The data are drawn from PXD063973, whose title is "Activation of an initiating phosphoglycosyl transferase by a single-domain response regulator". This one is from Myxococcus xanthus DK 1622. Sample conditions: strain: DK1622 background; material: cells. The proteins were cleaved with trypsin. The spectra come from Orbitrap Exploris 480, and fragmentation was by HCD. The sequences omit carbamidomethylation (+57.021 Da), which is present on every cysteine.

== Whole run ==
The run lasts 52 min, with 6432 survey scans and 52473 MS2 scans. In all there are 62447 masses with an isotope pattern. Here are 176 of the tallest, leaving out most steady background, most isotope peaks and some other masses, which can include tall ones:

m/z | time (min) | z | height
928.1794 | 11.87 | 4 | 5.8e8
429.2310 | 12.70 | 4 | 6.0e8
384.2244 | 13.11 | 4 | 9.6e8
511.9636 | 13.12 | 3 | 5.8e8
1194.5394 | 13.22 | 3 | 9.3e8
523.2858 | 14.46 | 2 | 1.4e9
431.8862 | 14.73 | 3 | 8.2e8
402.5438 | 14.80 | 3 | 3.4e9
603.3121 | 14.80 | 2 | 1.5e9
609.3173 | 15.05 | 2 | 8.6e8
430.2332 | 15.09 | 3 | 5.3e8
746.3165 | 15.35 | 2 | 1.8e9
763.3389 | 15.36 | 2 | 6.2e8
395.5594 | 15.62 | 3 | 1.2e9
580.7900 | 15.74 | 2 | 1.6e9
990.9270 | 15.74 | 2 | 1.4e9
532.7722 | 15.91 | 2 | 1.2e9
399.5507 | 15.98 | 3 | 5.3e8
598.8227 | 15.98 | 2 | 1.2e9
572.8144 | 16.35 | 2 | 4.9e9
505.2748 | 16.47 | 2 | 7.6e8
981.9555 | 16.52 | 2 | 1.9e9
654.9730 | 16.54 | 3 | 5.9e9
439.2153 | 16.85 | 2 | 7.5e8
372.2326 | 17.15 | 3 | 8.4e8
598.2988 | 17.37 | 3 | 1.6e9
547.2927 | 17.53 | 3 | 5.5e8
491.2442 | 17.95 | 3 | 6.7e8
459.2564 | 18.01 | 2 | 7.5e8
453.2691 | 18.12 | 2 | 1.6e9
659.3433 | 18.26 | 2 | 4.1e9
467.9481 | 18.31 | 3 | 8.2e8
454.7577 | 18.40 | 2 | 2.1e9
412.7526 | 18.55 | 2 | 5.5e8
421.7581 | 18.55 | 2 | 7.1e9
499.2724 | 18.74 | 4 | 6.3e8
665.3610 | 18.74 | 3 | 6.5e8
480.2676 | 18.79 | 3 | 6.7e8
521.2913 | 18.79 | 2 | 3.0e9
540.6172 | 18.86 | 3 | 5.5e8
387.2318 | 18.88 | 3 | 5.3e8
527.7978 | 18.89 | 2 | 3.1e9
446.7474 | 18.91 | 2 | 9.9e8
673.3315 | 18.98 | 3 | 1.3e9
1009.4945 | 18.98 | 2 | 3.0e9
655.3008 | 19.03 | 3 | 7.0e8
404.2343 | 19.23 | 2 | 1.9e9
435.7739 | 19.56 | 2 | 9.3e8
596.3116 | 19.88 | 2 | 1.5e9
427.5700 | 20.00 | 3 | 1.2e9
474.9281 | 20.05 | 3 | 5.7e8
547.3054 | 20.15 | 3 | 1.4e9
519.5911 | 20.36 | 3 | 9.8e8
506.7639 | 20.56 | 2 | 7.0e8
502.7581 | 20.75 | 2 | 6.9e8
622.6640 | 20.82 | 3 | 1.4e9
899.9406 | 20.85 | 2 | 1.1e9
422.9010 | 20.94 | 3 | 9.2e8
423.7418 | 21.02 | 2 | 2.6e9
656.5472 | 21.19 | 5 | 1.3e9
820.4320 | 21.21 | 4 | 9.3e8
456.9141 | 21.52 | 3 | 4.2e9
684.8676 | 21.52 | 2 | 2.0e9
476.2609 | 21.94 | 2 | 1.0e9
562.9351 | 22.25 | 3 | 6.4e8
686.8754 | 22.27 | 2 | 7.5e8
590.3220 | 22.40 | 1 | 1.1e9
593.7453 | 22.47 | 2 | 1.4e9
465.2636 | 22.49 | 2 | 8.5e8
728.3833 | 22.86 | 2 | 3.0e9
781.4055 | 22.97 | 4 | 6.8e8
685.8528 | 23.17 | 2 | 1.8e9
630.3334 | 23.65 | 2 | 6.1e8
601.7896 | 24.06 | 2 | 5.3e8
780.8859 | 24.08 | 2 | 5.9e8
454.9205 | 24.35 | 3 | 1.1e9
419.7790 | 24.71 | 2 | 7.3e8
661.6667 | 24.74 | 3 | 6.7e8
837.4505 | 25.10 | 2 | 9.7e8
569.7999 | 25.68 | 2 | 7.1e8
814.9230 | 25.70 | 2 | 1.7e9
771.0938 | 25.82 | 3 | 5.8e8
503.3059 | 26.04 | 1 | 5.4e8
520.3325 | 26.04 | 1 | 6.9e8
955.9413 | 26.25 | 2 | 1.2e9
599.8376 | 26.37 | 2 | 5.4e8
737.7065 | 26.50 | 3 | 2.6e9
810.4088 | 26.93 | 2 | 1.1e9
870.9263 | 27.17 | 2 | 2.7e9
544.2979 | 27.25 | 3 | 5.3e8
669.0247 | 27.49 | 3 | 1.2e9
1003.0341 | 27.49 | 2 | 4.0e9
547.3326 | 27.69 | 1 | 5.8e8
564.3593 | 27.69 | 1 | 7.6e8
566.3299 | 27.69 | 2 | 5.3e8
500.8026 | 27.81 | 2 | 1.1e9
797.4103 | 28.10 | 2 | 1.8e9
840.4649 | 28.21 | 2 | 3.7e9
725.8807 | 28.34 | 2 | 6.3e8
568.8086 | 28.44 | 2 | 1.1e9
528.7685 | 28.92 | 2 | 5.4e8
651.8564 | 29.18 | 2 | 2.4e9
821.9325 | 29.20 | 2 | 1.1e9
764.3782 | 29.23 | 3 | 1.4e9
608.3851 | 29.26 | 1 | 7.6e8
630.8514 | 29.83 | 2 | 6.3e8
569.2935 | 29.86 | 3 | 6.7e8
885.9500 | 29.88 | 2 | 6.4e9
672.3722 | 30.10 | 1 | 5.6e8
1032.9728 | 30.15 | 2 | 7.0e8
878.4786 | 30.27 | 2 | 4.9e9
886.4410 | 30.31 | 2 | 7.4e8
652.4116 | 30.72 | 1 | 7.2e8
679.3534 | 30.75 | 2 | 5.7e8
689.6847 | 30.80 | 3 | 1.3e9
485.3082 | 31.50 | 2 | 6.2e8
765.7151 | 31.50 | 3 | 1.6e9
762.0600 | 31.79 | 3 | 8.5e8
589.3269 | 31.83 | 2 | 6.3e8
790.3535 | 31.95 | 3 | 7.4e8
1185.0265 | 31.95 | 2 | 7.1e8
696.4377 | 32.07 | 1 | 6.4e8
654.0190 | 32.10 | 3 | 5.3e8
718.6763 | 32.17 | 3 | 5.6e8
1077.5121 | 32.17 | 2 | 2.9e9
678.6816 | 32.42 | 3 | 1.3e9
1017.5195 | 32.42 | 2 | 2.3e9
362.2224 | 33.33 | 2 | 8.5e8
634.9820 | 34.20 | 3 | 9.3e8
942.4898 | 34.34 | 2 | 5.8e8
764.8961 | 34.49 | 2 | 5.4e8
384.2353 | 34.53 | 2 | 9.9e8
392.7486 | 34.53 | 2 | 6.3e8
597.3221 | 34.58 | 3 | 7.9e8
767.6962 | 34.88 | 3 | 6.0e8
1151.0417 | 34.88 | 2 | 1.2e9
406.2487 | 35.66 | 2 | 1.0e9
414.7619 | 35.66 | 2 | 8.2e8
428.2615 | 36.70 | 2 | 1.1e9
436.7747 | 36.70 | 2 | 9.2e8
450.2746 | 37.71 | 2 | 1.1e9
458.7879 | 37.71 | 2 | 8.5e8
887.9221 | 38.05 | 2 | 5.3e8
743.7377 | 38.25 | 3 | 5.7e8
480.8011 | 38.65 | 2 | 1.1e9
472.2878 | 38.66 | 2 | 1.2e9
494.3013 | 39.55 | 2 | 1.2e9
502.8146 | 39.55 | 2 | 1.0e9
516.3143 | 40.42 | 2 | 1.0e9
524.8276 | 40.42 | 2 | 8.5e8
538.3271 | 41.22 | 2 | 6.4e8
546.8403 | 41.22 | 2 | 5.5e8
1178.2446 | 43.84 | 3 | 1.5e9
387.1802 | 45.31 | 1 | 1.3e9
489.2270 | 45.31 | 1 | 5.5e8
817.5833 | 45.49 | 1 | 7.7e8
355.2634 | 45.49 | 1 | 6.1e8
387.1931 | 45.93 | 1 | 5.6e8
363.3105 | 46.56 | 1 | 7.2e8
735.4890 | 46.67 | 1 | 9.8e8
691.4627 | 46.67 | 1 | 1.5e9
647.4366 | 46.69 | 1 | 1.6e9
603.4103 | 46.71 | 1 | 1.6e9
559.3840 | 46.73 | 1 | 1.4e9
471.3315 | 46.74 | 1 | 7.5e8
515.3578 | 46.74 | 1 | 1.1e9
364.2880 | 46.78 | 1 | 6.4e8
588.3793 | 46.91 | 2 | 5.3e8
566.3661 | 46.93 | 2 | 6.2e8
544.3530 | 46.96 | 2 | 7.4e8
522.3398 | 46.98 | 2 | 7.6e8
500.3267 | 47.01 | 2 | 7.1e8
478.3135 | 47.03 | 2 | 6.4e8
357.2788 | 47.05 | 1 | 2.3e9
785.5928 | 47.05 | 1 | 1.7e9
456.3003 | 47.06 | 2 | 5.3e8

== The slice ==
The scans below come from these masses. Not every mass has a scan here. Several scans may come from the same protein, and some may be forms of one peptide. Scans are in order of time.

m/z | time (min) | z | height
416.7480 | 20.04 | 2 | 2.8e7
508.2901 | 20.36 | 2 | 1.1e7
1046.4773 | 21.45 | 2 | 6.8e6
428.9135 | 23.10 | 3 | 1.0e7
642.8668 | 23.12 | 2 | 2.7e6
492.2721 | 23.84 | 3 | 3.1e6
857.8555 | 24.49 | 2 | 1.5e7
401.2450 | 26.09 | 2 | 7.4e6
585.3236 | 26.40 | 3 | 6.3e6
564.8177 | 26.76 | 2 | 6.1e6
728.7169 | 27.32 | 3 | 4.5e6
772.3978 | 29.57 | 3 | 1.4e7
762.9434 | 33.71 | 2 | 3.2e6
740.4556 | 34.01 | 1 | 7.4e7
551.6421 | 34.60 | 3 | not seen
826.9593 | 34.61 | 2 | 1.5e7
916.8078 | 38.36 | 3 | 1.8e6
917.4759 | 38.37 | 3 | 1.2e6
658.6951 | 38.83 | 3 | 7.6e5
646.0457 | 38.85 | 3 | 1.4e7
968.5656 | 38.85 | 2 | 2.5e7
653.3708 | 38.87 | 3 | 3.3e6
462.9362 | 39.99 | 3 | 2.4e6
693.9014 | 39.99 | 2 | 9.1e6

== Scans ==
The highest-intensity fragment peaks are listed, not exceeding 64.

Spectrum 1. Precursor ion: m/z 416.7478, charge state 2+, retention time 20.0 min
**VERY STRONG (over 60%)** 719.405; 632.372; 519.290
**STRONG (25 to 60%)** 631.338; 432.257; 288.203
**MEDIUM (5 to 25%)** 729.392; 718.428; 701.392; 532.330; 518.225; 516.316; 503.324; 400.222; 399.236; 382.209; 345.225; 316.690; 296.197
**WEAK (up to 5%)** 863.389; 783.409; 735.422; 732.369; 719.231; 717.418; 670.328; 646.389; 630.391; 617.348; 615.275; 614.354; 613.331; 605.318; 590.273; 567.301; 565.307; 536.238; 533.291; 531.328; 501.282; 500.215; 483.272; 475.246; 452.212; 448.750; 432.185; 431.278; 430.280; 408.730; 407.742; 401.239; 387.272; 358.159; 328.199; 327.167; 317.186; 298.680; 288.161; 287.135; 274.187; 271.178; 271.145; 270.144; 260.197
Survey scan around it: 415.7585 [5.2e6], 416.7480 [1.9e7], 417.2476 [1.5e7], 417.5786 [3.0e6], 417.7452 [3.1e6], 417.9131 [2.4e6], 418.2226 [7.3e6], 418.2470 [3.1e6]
Explained peaks:
271.178	y2-17
288.203	y2
296.197	b3-18
316.690	y6^2+
328.199	y3-17
345.225	y3
401.239	b4
407.742	parent-18^2+
432.257	y4
501.282	y5-18
519.290	y5
632.372	y6
701.392	y7-18
719.405	y7
First choice: LSLSSGLR, probability 0.99
Source protein: Twitching motility protein (MXAN_6705, Q1CXQ1)

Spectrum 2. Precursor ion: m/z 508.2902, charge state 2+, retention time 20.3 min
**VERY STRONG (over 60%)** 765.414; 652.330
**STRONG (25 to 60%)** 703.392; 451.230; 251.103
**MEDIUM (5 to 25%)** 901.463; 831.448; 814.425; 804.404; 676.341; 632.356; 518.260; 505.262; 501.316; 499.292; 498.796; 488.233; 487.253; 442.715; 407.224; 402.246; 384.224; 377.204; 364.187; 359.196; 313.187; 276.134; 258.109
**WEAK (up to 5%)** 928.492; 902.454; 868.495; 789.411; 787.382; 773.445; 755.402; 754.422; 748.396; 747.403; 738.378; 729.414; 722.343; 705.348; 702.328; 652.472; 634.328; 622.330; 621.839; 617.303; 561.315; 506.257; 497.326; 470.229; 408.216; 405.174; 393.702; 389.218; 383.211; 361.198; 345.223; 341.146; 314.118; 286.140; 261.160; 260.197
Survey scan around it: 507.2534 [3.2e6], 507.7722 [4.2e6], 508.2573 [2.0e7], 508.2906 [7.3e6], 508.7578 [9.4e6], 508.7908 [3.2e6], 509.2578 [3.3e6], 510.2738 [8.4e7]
Explained peaks:
313.187	b3
345.223	y3
384.224	b4
402.246	y4
501.316	y5
632.356	y6
703.392	y7
814.425	y8-17
831.448	y8
First choice: ALQAMVGVAR, probability 0.99
Source protein: Twitching motility protein (MXAN_6705, Q1CXQ1)
Probable second peptide in the scan: SYLFQETK [z=2] - b2 251.103, b3 364.187, y3 377.204, y4 505.262, y5 652.330, y6 765.414

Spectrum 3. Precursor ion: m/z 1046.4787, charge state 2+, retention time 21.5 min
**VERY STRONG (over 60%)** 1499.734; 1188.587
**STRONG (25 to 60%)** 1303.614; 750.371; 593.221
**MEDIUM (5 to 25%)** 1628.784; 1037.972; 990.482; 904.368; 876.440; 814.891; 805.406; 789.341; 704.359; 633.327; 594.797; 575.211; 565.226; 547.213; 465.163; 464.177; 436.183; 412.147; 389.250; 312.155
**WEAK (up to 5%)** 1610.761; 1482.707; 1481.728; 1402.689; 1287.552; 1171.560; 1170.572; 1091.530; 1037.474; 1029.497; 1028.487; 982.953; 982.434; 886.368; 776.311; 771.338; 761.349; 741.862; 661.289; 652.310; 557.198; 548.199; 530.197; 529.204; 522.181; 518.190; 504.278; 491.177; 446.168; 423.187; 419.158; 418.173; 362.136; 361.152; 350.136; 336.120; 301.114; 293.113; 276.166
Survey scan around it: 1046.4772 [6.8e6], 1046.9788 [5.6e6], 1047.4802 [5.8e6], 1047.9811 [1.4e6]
Explained peaks:
276.166	y2
293.113	internal YE
301.114	b4
312.155	internal PVD
336.120	internal N(+0.98)GY
350.136	internal GYE
389.250	y3
436.183	a5
446.168	b5-18
464.177	b5
465.163	internal N(+0.98)GYE
504.278	y4
565.226	a6
575.211	b6-18
593.221	b6
594.797	y11^2+
633.327	y5
652.310	y12^2+
704.359	y6
741.862	y14-17^2+
750.371	y14^2+
761.349	a8
771.338	b8-18
789.341	b8
805.406	y7
814.891	y15^2+
876.440	y8
904.368	b9
990.482	y9
1037.474	parent-18^2+
1037.972	parent-17^2+
1091.530	y10
1170.572	y11-18
1171.560	y11-17
1188.587	y11
1287.552	b13
1303.614	y12
1402.689	y13
1481.728	y14-18
1482.707	y14-17
1499.734	y14
1610.761	y15-18
1628.784	y15
First choice: GAN(+0.98)GYEPVDPTNATAEDITR, probability 0.95
Source protein: Twitching motility protein (MXAN_6705, Q1CXQ1)

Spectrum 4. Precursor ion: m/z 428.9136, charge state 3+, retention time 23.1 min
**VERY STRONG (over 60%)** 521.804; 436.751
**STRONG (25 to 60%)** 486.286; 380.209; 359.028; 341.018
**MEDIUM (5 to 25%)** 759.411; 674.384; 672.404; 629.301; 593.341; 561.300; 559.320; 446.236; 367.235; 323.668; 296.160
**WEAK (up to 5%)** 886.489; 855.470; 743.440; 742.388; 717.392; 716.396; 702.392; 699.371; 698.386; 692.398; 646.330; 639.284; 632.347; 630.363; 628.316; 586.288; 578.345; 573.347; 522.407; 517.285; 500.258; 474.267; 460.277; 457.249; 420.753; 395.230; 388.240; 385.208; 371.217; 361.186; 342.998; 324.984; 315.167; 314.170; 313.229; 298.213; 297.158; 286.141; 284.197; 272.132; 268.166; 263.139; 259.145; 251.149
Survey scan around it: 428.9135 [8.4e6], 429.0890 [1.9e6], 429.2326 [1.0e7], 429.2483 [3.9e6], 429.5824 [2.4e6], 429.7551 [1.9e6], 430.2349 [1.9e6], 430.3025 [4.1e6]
Explained peaks:
259.145	y4^2+
284.197	internal LAV
296.160	b3-18
314.170	b3
323.668	y5^2+
371.217	y3-17
380.209	y6^2+
388.240	y3
395.230	b4-18
436.751	y7^2+
486.286	y8^2+
500.258	y4-17
517.285	y4
521.804	y9^2+
578.345	y10^2+
628.316	y5-18
629.301	y5-17
646.330	y5
742.388	y6-17
759.411	y6
855.470	y7-17
First choice: ELAVLLEEGRR, probability 0.99
Source protein: Twitching motility protein (MXAN_6705, Q1CXQ1)

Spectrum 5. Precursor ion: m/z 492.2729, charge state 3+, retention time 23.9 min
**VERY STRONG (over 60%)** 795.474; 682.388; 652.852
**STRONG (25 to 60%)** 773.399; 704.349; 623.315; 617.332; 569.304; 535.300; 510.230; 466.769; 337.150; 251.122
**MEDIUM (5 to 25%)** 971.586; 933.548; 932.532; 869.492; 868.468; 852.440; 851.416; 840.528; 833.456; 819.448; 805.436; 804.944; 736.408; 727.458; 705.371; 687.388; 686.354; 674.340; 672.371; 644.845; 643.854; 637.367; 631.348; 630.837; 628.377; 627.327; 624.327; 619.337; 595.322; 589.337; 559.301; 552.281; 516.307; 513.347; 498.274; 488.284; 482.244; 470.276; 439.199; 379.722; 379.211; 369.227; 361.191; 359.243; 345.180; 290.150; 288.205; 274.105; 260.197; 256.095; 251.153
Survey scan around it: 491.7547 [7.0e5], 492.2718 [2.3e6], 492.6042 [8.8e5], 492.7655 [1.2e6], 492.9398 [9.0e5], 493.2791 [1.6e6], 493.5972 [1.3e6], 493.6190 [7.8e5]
Explained peaks:
256.095	internal ASD-18
274.105	internal ASD
369.227	y3
466.769	y8^2+
470.276	internal IAER
516.307	y9^2+
552.281	y5-17
569.304	y5
617.332	y11^2+
652.852	y12^2+
682.388	y6
795.474	y7
932.532	y8
First choice: GLASDVHIIAERPP, probability 0.99
Source protein: Twitching motility protein (MXAN_6705, Q1CXQ1)

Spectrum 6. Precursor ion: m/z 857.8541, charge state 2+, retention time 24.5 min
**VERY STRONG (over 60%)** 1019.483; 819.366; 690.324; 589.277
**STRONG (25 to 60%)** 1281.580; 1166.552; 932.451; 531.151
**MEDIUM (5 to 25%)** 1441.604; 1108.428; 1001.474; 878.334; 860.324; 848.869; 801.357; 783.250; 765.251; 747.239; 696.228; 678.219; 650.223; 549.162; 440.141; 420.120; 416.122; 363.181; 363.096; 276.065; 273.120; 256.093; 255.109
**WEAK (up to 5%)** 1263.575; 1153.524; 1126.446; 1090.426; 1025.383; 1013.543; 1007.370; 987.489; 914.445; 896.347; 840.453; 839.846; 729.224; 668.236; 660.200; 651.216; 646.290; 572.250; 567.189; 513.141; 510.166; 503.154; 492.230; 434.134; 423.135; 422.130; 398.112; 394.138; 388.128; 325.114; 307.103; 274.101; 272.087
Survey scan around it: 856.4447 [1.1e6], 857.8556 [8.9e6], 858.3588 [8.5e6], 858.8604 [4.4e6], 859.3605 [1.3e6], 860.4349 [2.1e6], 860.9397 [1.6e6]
Explained peaks:
256.093	b3-18
274.101	b3
276.065	internal CD
363.096	internal SCD
363.181	y3
416.122	b4-18
420.120	internal GSCD
423.135	internal CDF
434.134	b4
510.166	internal SCDF
531.151	b5-18
549.162	b5
572.250	y5-17
589.277	y5
668.236	a6
678.219	b6-18
690.324	y6
696.228	b6
765.251	b7-18
801.357	y7-18
819.366	y7
878.334	b8-18
896.347	b8
914.445	y8-18
932.451	y8
1001.474	y9-18
1007.370	b9-18
1019.483	y9
1025.383	b9
1108.428	b10-18
1126.446	b10
1166.552	y10
1263.575	y11-18
1281.580	y11
1441.604	y12
First choice: EGSCDFSLETPEMGR, probability 0.99
Source protein: Twitching motility protein (MXAN_6705, Q1CXQ1)

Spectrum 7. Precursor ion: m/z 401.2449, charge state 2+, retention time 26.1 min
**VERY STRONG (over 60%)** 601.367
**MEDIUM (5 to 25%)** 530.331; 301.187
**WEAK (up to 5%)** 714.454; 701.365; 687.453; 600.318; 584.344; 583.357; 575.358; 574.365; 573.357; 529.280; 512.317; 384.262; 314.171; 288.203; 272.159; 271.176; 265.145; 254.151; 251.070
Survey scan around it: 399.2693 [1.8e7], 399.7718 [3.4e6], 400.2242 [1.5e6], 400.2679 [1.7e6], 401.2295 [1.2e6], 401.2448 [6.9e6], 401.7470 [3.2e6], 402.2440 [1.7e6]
Explained peaks:
254.151	b3-18
271.176	y2-17
272.159	b3
288.203	y2
301.187	y5^2+
314.171	internal LAE
384.262	y3-17
512.317	y4-18
530.331	y4
583.357	y5-18
584.344	y5-17
601.367	y5
714.454	y6
First choice: SLAELLR, probability 0.50; alternatively SLAELIR, probability 0.50
The sequence fits with Ile and with Leu.
Source protein: Twitching motility protein (MXAN_6705, Q1CXQ1)

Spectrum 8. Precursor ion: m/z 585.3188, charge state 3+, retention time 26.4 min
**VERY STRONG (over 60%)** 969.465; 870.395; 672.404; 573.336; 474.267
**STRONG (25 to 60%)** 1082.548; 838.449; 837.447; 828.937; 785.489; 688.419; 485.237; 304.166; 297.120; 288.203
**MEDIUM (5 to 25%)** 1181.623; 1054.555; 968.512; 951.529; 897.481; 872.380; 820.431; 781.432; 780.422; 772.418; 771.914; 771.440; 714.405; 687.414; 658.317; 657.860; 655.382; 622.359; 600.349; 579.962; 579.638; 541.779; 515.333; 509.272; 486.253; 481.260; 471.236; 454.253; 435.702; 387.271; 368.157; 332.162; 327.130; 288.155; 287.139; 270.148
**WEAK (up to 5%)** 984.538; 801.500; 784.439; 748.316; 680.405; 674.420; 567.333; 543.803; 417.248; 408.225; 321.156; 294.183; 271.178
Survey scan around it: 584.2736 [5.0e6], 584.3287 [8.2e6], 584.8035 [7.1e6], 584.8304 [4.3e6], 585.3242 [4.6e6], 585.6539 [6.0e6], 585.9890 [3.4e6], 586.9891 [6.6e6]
Explained peaks:
271.178	y2-17
288.203	y2
417.248	y3
435.702	b8^2+
474.267	y4
485.237	b9^2+
541.779	b10^2+
573.336	y5
655.382	y6-17
658.317	b6
672.404	y6
785.489	y7
870.395	b8
969.465	b9
1054.555	a10
1082.548	b10
1181.623	b11
First choice: GSLREDPDVIVVGELR, probability 0.99
Source protein: Twitching motility protein (MXAN_6705, Q1CXQ1)

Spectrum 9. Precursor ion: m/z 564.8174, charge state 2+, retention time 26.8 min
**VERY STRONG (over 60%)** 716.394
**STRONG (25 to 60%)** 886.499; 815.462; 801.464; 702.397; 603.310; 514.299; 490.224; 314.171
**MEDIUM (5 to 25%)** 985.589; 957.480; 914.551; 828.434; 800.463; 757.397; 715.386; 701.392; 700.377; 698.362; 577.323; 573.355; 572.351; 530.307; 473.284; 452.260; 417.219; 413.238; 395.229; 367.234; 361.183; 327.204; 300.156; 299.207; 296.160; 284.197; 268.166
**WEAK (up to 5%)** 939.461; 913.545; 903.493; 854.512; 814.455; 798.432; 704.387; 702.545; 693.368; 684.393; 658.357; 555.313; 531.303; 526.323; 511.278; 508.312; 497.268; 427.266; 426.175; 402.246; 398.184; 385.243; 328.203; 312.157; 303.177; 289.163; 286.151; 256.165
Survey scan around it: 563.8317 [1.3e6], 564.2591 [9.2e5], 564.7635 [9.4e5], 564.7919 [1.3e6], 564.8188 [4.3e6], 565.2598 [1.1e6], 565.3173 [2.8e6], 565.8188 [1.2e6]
Compared with scan 4, this peptide measures about 156.10 Da lighter. Shared peaks include that scan's b3. Moved by the same mass: that scan's y4 to 361.183 (y3 here), y5 to 490.224 (y4 here), y6 to 603.310 (y5 here).
Explained peaks:
284.197	internal LAV
296.160	b3-18
314.171	b3
361.183	y3
385.243	a4
395.229	b4-18
413.238	b4
490.224	y4
508.312	b5-18
526.323	b5
603.310	y5
716.394	y6
798.432	y7-17
815.462	y7
886.499	y8
First choice: ELAVLLEEGR, probability 0.99
Source protein: Twitching motility protein (MXAN_6705, Q1CXQ1)

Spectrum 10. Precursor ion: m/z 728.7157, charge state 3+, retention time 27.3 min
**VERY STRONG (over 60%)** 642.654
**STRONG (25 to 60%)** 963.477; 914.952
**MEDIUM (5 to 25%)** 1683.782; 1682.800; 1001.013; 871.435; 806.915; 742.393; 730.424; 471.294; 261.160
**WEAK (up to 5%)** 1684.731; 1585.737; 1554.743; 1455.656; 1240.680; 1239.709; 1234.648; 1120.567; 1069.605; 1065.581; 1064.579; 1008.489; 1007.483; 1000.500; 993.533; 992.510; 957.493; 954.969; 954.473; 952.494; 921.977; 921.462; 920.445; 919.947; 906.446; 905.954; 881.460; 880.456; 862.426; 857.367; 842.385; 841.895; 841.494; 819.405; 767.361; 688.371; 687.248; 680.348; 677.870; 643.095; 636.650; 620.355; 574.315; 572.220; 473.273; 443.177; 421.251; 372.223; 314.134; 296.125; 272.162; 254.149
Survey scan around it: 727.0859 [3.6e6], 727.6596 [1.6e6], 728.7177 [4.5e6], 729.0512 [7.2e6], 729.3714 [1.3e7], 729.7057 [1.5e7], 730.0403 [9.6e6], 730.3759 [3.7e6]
Explained peaks:
254.149	b3-18
272.162	b3
473.273	y5
574.315	y6
688.371	y7
742.393	y14^2+
819.405	y8
920.445	y9
921.462	y18^2+
1000.500	y20^2+
1007.483	y10
1008.489	y10 isotope
1064.579	b11
1065.581	b11 isotope
1120.567	y11
First choice: ALSAAETGHLLISTMNTPSAAK, probability 0.90
Source protein: Twitching motility protein (MXAN_6705, Q1CXQ1)

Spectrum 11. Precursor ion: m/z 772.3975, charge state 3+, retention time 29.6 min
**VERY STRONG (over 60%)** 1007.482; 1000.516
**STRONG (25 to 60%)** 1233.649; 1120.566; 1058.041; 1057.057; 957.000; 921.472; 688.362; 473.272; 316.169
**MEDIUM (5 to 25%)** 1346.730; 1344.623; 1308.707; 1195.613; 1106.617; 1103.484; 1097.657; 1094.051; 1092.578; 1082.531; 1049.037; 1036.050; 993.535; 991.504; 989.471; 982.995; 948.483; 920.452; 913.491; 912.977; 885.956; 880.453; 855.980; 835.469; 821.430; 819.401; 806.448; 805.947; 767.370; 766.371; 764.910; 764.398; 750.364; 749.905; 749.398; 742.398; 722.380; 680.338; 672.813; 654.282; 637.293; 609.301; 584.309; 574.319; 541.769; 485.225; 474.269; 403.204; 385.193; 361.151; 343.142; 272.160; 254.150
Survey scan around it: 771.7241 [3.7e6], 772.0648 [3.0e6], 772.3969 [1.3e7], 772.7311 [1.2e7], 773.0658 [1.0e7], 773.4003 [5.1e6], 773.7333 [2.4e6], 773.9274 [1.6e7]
Relative to scan 10, this peptide measures about 131.05 Da heavier. Recurring here: scan 10's y7, y8, y9, y10, y11, y14^2+, y18^2+ and y20^2+. Moved by the same mass: that scan's b3 to 403.204 (b4 here), b11 to 1195.613 (b12 here).
Explained peaks:
272.160	y3-17
316.169	b3
385.193	b4-18
403.204	b4
473.272	y5
485.225	b10^2+
541.769	b11^2+
574.319	y6
688.362	y7
742.398	y14^2+
819.401	y8
821.430	y16^2+
885.956	y17^2+
920.452	y9
921.472	y18^2+
948.483	y19-17^2+
957.000	y19^2+
989.471	y10-18
991.504	y20-18^2+
1000.516	y20^2+
1007.482	y10
1057.057	y21^2+
1082.531	b11
1092.578	y22^2+
1120.566	y11
1195.613	b12
1233.649	y12
1308.707	b13
1346.730	y13
First choice: MALSAAETGHLLISTMNTPSAAK, probability 0.99
Source protein: Twitching motility protein (MXAN_6705, Q1CXQ1)

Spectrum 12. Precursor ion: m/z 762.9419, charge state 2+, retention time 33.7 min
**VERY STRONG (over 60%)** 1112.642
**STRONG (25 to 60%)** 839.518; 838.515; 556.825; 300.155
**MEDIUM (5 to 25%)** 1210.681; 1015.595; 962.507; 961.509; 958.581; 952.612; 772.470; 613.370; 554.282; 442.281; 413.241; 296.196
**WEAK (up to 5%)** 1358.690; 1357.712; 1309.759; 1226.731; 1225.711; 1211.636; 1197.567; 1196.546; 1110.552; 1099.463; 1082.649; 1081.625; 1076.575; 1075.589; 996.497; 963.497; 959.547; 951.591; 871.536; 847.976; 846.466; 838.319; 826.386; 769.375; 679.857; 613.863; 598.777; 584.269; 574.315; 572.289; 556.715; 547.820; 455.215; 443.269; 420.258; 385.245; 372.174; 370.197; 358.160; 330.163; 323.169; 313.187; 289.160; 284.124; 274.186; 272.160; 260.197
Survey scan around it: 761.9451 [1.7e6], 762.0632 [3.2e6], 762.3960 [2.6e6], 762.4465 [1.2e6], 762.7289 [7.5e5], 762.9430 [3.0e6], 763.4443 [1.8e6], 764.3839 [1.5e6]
Explained peaks:
272.160	a3
300.155	b3
385.245	a4
413.241	b4
547.820	y11-18^2+
556.825	y11^2+
613.370	y12^2+
772.470	y7
871.536	y8
958.581	y9
1015.595	y10
1112.642	y11
First choice: AEVLPGSVSLGNLIR, probability 0.90
Source protein: Twitching motility protein (MXAN_6705, Q1CXQ1)

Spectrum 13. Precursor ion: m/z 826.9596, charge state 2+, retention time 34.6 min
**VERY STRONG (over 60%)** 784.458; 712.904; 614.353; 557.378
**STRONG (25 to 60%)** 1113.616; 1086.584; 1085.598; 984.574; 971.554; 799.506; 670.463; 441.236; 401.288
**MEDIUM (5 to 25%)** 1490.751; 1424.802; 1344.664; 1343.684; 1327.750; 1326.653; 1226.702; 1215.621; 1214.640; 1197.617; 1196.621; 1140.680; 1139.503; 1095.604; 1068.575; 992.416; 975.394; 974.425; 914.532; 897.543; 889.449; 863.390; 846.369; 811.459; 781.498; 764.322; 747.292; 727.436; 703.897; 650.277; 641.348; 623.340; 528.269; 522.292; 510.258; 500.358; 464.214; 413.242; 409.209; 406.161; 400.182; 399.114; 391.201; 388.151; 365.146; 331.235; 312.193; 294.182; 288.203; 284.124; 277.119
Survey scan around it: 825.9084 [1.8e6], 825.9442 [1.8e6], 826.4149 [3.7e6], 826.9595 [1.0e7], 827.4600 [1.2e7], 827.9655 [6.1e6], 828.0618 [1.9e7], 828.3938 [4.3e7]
Explained peaks:
284.124	internal PAD
294.182	internal PTL-18
312.193	internal PTL
331.235	y3
409.209	b4-18
441.236	internal PTLE
522.292	b5-18
528.269	internal PTLES
614.353	y6
641.348	internal PTLESL
703.897	y14-18^2+
712.904	y14^2+
727.436	y7
784.458	y8
897.543	y9
984.574	y10
1095.604	y11-18
1113.616	y11
1226.702	y12
1327.750	y13
1424.802	y14
First choice: EVPTLESLGLPADIAK, probability 0.99
Source protein: Twitching motility protein (MXAN_6705, Q1CXQ1)

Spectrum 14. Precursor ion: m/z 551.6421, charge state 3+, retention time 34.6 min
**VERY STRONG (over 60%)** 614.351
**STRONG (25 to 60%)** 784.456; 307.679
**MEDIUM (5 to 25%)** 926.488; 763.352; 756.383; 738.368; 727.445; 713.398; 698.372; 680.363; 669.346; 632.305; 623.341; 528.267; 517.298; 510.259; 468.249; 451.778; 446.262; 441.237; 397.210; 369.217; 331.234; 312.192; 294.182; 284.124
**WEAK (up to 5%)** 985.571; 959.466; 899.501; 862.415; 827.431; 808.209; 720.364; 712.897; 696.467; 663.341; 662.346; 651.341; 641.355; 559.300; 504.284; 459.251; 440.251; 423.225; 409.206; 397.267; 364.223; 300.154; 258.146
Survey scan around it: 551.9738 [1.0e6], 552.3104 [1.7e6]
Same neutral mass as scan 13, at another charge and at about the same time. Shared peaks include that scan's y3, y6 and y8.
Explained peaks:
258.146	internal SLG
284.124	internal PAD
294.182	internal PTL-18
300.154	internal ADI
307.679	y6^2+
312.192	internal PTL
331.234	y3
364.223	y7^2+
397.210	internal LPAD
409.206	b4-18
441.237	internal PTLE
446.262	y4
468.249	internal PADIA
517.298	y5
528.267	internal PTLES
614.351	y6
641.355	a6
651.341	b6-18
669.346	b6
738.368	b7-18
756.383	b7
784.456	y8
926.488	b9
First choice: EVPTLESLGLPADIAK, probability 0.99
Source protein: Twitching motility protein (MXAN_6705, Q1CXQ1)

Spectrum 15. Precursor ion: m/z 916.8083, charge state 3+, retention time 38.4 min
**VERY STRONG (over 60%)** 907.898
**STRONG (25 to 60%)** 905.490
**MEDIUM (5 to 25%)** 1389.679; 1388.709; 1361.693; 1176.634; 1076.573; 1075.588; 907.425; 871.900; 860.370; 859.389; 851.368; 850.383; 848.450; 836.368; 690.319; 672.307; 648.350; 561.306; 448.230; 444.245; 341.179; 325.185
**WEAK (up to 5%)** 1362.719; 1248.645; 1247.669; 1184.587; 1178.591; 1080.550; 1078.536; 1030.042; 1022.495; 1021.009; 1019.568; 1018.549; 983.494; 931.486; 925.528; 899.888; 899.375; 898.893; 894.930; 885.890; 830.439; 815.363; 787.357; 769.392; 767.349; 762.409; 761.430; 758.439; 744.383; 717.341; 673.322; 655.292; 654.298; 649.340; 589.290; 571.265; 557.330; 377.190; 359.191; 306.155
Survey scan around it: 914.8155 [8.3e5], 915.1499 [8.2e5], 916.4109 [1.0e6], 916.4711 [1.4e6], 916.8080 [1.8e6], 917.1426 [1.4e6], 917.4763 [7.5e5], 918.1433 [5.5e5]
Explained peaks:
306.155	y2
325.185	internal PVQ
341.179	b4-18
359.191	b4
377.190	y3
444.245	y9-18^2+
448.230	y4
561.306	y5
571.265	b6-18
589.290	b6
648.350	y6
672.307	b7-18
690.319	b7
761.430	y7
830.439	y8-18
848.450	y8
905.490	y9
931.486	y18^2+
1018.549	y10
1021.009	y20-17^2+
1075.588	y11
1176.634	y12
1247.669	y13
1361.693	y14
First choice: ASTVTETPVQWSVNATGLGSLSIAAMR picked at isotope +1, probability 0.90; alternatively ASTVTETPVQWSVN(+0.98)ATGLGSLSIAAMR, probability 0.10
The extra dalton could be deamidation or an isotope peak.
Source protein: Twitching motility protein (MXAN_6705, Q1CXQ1)

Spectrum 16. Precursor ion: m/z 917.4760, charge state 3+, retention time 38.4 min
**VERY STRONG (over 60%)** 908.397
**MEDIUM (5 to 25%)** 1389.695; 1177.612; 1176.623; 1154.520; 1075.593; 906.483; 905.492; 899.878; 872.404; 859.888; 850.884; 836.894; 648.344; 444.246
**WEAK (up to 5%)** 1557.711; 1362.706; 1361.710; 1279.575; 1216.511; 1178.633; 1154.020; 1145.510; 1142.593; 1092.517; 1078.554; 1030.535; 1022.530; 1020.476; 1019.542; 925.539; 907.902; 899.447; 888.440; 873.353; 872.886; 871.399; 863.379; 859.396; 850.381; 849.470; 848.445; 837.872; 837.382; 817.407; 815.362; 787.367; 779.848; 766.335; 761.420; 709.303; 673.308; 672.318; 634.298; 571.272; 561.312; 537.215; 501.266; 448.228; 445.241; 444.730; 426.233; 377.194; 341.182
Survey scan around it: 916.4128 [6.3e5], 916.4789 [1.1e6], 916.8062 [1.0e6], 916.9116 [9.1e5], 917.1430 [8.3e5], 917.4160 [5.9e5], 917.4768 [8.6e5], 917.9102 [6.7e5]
Explained peaks:
341.182	b4-18
377.194	y3
444.246	y9-18^2+
444.730	y9-17^2+
448.228	y4
501.266	y10-17^2+
561.312	y5
571.272	b6-18
648.344	y6
672.318	b7-18
761.420	y7
787.367	b8
848.445	y8
888.440	y9-17
905.492	y9
1075.593	y11
1176.623	y12
1361.710	y14
1362.706	y14 isotope
First choice: ASTVTETPVQWSVNATGLGSLSIAAMR picked at isotope +3, probability 0.90
Source protein: Twitching motility protein (MXAN_6705, Q1CXQ1)

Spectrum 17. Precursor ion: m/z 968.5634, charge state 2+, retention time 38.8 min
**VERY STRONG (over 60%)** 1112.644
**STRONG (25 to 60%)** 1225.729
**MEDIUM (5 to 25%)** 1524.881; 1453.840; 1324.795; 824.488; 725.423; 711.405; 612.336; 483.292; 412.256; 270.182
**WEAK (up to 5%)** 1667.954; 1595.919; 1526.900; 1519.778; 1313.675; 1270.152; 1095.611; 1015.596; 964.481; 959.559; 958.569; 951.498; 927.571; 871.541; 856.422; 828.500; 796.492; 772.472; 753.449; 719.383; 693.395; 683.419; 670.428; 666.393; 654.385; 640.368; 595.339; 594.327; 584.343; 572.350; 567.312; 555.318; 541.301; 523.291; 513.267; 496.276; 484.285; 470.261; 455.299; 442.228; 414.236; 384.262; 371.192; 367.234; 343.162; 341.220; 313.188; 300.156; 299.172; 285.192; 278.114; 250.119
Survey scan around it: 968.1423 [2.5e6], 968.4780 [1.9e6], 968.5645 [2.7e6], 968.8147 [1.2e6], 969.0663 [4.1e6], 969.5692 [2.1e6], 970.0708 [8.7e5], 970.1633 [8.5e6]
Compared with scan 12, this peptide measures about 411.24 Da heavier. Shared peaks include scan 12's y7, y8, y9, y10 and y11. Moved by the same mass: that scan's b3 to 711.405 (b8 here), b4 to 824.488 (b9 here).
Explained peaks:
270.182	b3
300.156	internal AEV
313.188	internal VAAA
341.220	b4
343.162	internal AAAE
367.234	internal VLPG
371.192	internal AAEV
384.262	y3-17
412.256	b5
455.299	a6
483.292	b6
541.301	internal PGSVSL
572.350	y5
584.343	a7
594.327	b7-18
612.336	b7
654.385	y13-17^2+
693.395	b8-18
711.405	b8
772.472	y7
796.492	a9
824.488	b9
871.541	y8
958.569	y9
959.559	parent-18^2+
1015.596	y10
1095.611	y11-17
1112.644	y11
1225.729	y12
1324.795	y13
1453.840	y14
1524.881	y15
1595.919	y16
First choice: GLVAAAEVLPGSVSLGNLIR, probability 0.99
Source protein: Twitching motility protein (MXAN_6705, Q1CXQ1)

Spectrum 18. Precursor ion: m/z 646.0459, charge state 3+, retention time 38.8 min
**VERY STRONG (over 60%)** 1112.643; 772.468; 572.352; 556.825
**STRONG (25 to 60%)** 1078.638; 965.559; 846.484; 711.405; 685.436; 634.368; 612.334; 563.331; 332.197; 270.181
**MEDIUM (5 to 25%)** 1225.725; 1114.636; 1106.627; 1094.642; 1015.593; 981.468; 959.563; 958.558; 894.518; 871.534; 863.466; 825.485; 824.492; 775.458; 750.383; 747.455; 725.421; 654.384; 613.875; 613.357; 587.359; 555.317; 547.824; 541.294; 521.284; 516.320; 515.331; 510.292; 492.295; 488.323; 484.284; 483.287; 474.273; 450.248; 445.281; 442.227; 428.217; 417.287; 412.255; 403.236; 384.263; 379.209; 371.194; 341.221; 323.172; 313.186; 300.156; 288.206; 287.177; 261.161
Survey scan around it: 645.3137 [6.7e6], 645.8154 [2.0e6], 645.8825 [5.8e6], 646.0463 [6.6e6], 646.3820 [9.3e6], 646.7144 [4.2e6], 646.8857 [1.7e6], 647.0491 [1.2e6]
Same neutral mass as scan 17, at another charge and at about the same time. The peaks in common include scan 17's b9, y5, y7, y8, y9, y10, y11 and y12.
Explained peaks:
270.181	b3
288.206	y2
300.156	internal AEV
313.186	internal VAAA
341.221	b4
371.194	internal AAEV
384.263	y3-17
412.255	b5
428.217	internal PGSVS
483.287	b6
515.331	y4
541.294	internal PGSVSL
547.824	y11-18^2+
555.317	y5-17
556.825	y11^2+
572.352	y5
612.334	b7
654.384	y13-17^2+
685.436	y6
711.405	b8
772.468	y7
824.492	b9
871.534	y8
958.558	y9
1015.593	y10
1094.642	y11-18
1112.643	y11
1225.725	y12
First choice: GLVAAAEVLPGSVSLGNLIR, probability 0.99
Source protein: Twitching motility protein (MXAN_6705, Q1CXQ1)

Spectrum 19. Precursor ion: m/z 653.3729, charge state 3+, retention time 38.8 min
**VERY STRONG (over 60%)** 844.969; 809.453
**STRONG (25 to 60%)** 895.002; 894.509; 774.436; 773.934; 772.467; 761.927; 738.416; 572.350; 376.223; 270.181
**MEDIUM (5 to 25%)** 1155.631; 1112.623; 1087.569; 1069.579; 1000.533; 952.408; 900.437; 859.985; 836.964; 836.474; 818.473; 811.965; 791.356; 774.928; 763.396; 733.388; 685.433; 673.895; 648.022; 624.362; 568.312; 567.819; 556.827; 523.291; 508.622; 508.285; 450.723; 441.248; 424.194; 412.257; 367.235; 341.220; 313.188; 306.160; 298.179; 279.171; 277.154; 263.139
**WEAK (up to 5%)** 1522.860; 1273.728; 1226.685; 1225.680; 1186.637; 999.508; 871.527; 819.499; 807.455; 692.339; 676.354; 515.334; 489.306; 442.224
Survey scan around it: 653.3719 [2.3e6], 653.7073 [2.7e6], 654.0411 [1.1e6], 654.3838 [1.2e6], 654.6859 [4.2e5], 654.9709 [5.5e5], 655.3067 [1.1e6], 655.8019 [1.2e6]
Relative to scan 18, this peptide measures about 21.98 Da heavier. Recurring here: that scan's b5, y4, y5, y6, y7, y8, y11 and y11^2+. Moved by the same mass: scan 18's b8 to 733.388.
Explained peaks:
270.181	b3
313.188	internal VAAA
341.220	b4
367.235	internal VLPG
412.257	b5
515.334	y4
556.827	y11^2+
572.350	y5
685.433	y6
733.388	b8
738.416	y14^2+
772.467	y7
773.934	y15^2+
774.436	y15^2+ isotope
809.453	y16^2+
844.969	y17^2+
871.527	y8
894.509	y18^2+
1000.533	b11
1069.579	b12-18
1087.569	b12
1112.623	y11
1186.637	b13
First choice: GLVAAAEVLPGSVSLGNLIR, carrying a sodium ion in place of a proton (+21.982 Da) at an undetermined site, probability 0.90
Source protein: Twitching motility protein (MXAN_6705, Q1CXQ1)

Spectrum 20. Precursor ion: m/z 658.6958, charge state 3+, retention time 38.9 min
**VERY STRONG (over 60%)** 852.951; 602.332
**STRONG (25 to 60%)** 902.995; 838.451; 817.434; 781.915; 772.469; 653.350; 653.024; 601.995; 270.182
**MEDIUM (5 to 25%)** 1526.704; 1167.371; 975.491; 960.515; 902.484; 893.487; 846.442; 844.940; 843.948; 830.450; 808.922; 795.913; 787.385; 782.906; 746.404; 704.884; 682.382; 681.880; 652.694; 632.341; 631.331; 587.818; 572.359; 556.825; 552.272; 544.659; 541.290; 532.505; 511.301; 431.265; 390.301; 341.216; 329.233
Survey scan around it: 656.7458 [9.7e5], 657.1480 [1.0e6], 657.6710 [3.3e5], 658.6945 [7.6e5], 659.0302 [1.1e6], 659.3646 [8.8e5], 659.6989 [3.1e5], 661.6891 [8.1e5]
Explained peaks: no assignments
First choice: no reliable match

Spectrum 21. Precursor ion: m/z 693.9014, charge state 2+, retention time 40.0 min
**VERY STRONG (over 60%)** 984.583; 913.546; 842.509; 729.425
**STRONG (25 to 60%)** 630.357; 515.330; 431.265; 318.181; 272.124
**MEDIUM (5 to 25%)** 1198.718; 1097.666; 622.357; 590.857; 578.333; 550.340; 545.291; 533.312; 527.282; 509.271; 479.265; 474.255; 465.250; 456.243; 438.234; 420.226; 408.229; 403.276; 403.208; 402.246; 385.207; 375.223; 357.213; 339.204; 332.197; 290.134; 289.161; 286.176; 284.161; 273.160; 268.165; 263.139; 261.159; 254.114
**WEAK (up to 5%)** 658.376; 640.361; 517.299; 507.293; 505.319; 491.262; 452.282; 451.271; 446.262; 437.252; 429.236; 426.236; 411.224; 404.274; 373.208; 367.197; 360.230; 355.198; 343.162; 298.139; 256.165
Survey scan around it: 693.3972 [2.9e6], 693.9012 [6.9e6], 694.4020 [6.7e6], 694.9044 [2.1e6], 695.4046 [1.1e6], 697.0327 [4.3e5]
Explained peaks:
256.165	internal LAA
268.165	internal TLA-18
272.124	b3-18
286.176	internal TLA
289.161	y2
290.134	b3
357.213	internal TLAA
373.208	internal STLA
385.207	b4-18
402.246	y3
446.262	a5
456.243	b5-18
474.255	b5
515.330	y4
517.299	a6
527.282	b6-18
545.291	b6
590.857	y11-18^2+
630.357	y5
640.361	b7-18
658.376	b7
729.425	y6
842.509	y7
913.546	y8
984.583	y9
1097.666	y10
1198.718	y11
First choice: TSTLAALVDLINR, probability 0.99
Source protein: Twitching motility protein (MXAN_6705, Q1CXQ1)

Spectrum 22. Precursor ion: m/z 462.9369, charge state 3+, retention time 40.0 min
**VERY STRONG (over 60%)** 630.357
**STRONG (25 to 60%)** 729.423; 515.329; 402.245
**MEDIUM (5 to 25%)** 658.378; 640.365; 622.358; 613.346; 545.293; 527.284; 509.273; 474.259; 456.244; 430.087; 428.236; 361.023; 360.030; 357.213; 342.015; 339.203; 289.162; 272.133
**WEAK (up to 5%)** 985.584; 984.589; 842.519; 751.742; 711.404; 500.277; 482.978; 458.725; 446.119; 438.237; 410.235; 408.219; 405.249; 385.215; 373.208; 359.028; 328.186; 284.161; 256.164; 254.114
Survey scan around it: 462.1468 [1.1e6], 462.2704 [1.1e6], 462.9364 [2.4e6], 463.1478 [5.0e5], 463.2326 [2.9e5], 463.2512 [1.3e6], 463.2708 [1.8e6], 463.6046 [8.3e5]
The same neutral mass as scan 21, in a different charge state and at about the same time. The peaks in common include that scan's b7, y2, y3, y4, y5, y6, y7 and y9.
Explained peaks:
256.164	internal LAA
272.133	y2-17
289.162	y2
328.186	internal LVD
357.213	internal TLAA
373.208	internal STLA
402.245	y3
456.244	b5-18
474.259	b5
515.329	y4
527.284	b6-18
545.293	b6
630.357	y5
640.365	b7-18
658.378	b7
711.404	y6-18
729.423	y6
842.519	y7
984.589	y9
985.584	y9 isotope
First choice: TSTLAALVDLINR, probability 0.99
Source protein: Twitching motility protein (MXAN_6705, Q1CXQ1)

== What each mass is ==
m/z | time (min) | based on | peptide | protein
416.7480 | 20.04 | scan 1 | LSLSSGLR | Twitching motility protein (Q1CXQ1)
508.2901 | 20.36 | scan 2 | ALQAMVGVAR | Twitching motility protein (Q1CXQ1)
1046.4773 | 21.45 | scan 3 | GAN(+0.98)GYEPVDPTNATAEDITR | Twitching motility protein (Q1CXQ1)
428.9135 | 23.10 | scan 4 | ELAVLLEEGRR | Twitching motility protein (Q1CXQ1)
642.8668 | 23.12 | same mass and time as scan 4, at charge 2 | ELAVLLEEGRR | Twitching motility protein (Q1CXQ1)
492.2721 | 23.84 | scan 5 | GLASDVHIIAERPP | Twitching motility protein (Q1CXQ1)
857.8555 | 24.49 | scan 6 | EGSCDFSLETPEMGR | Twitching motility protein (Q1CXQ1)
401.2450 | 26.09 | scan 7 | SLAELLR (I or L uncertain) | Twitching motility protein (Q1CXQ1)
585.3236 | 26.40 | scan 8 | GSLREDPDVIVVGELR | Twitching motility protein (Q1CXQ1)
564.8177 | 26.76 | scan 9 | ELAVLLEEGR | Twitching motility protein (Q1CXQ1)
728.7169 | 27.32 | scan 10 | ALSAAETGHLLISTMNTPSAAK | Twitching motility protein (Q1CXQ1)
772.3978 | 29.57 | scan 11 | MALSAAETGHLLISTMNTPSAAK | Twitching motility protein (Q1CXQ1)
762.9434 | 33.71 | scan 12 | AEVLPGSVSLGNLIR | Twitching motility protein (Q1CXQ1)
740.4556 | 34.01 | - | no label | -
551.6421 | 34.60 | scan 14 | EVPTLESLGLPADIAK | Twitching motility protein (Q1CXQ1)
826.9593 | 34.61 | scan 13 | EVPTLESLGLPADIAK | Twitching motility protein (Q1CXQ1)
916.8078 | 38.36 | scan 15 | ASTVTETPVQWSVNATGLGSLSIAAMR picked at isotope +1 | Twitching motility protein (Q1CXQ1)
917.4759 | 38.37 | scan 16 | ASTVTETPVQWSVNATGLGSLSIAAMR picked at isotope +3 | Twitching motility protein (Q1CXQ1)
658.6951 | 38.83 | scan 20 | no label | -
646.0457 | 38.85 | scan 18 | GLVAAAEVLPGSVSLGNLIR | Twitching motility protein (Q1CXQ1)
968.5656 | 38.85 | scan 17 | GLVAAAEVLPGSVSLGNLIR | Twitching motility protein (Q1CXQ1)
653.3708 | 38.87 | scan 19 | GLVAAAEVLPGSVSLGNLIR with a sodium ion in place of a proton (+21.982 Da) (unlocalised) | Twitching motility protein (Q1CXQ1)
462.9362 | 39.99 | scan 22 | TSTLAALVDLINR | Twitching motility protein (Q1CXQ1)
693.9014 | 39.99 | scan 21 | TSTLAALVDLINR | Twitching motility protein (Q1CXQ1)

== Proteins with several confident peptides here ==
- Scans 1, 2, 3, 4, 5, 6, 7, 8, 9, 10, 11, 12, 13, 14, 15, 16, 17, 18, 19, 21 and 22: 16 peptides of Twitching motility protein (MXAN_6705, Q1CXQ1). These scans cover residues 3-9, 31-87, 194-218, 257-271, 293-308, 328-340, 382-397, 404-426, 445-452 and 467-486 of its 574 residues.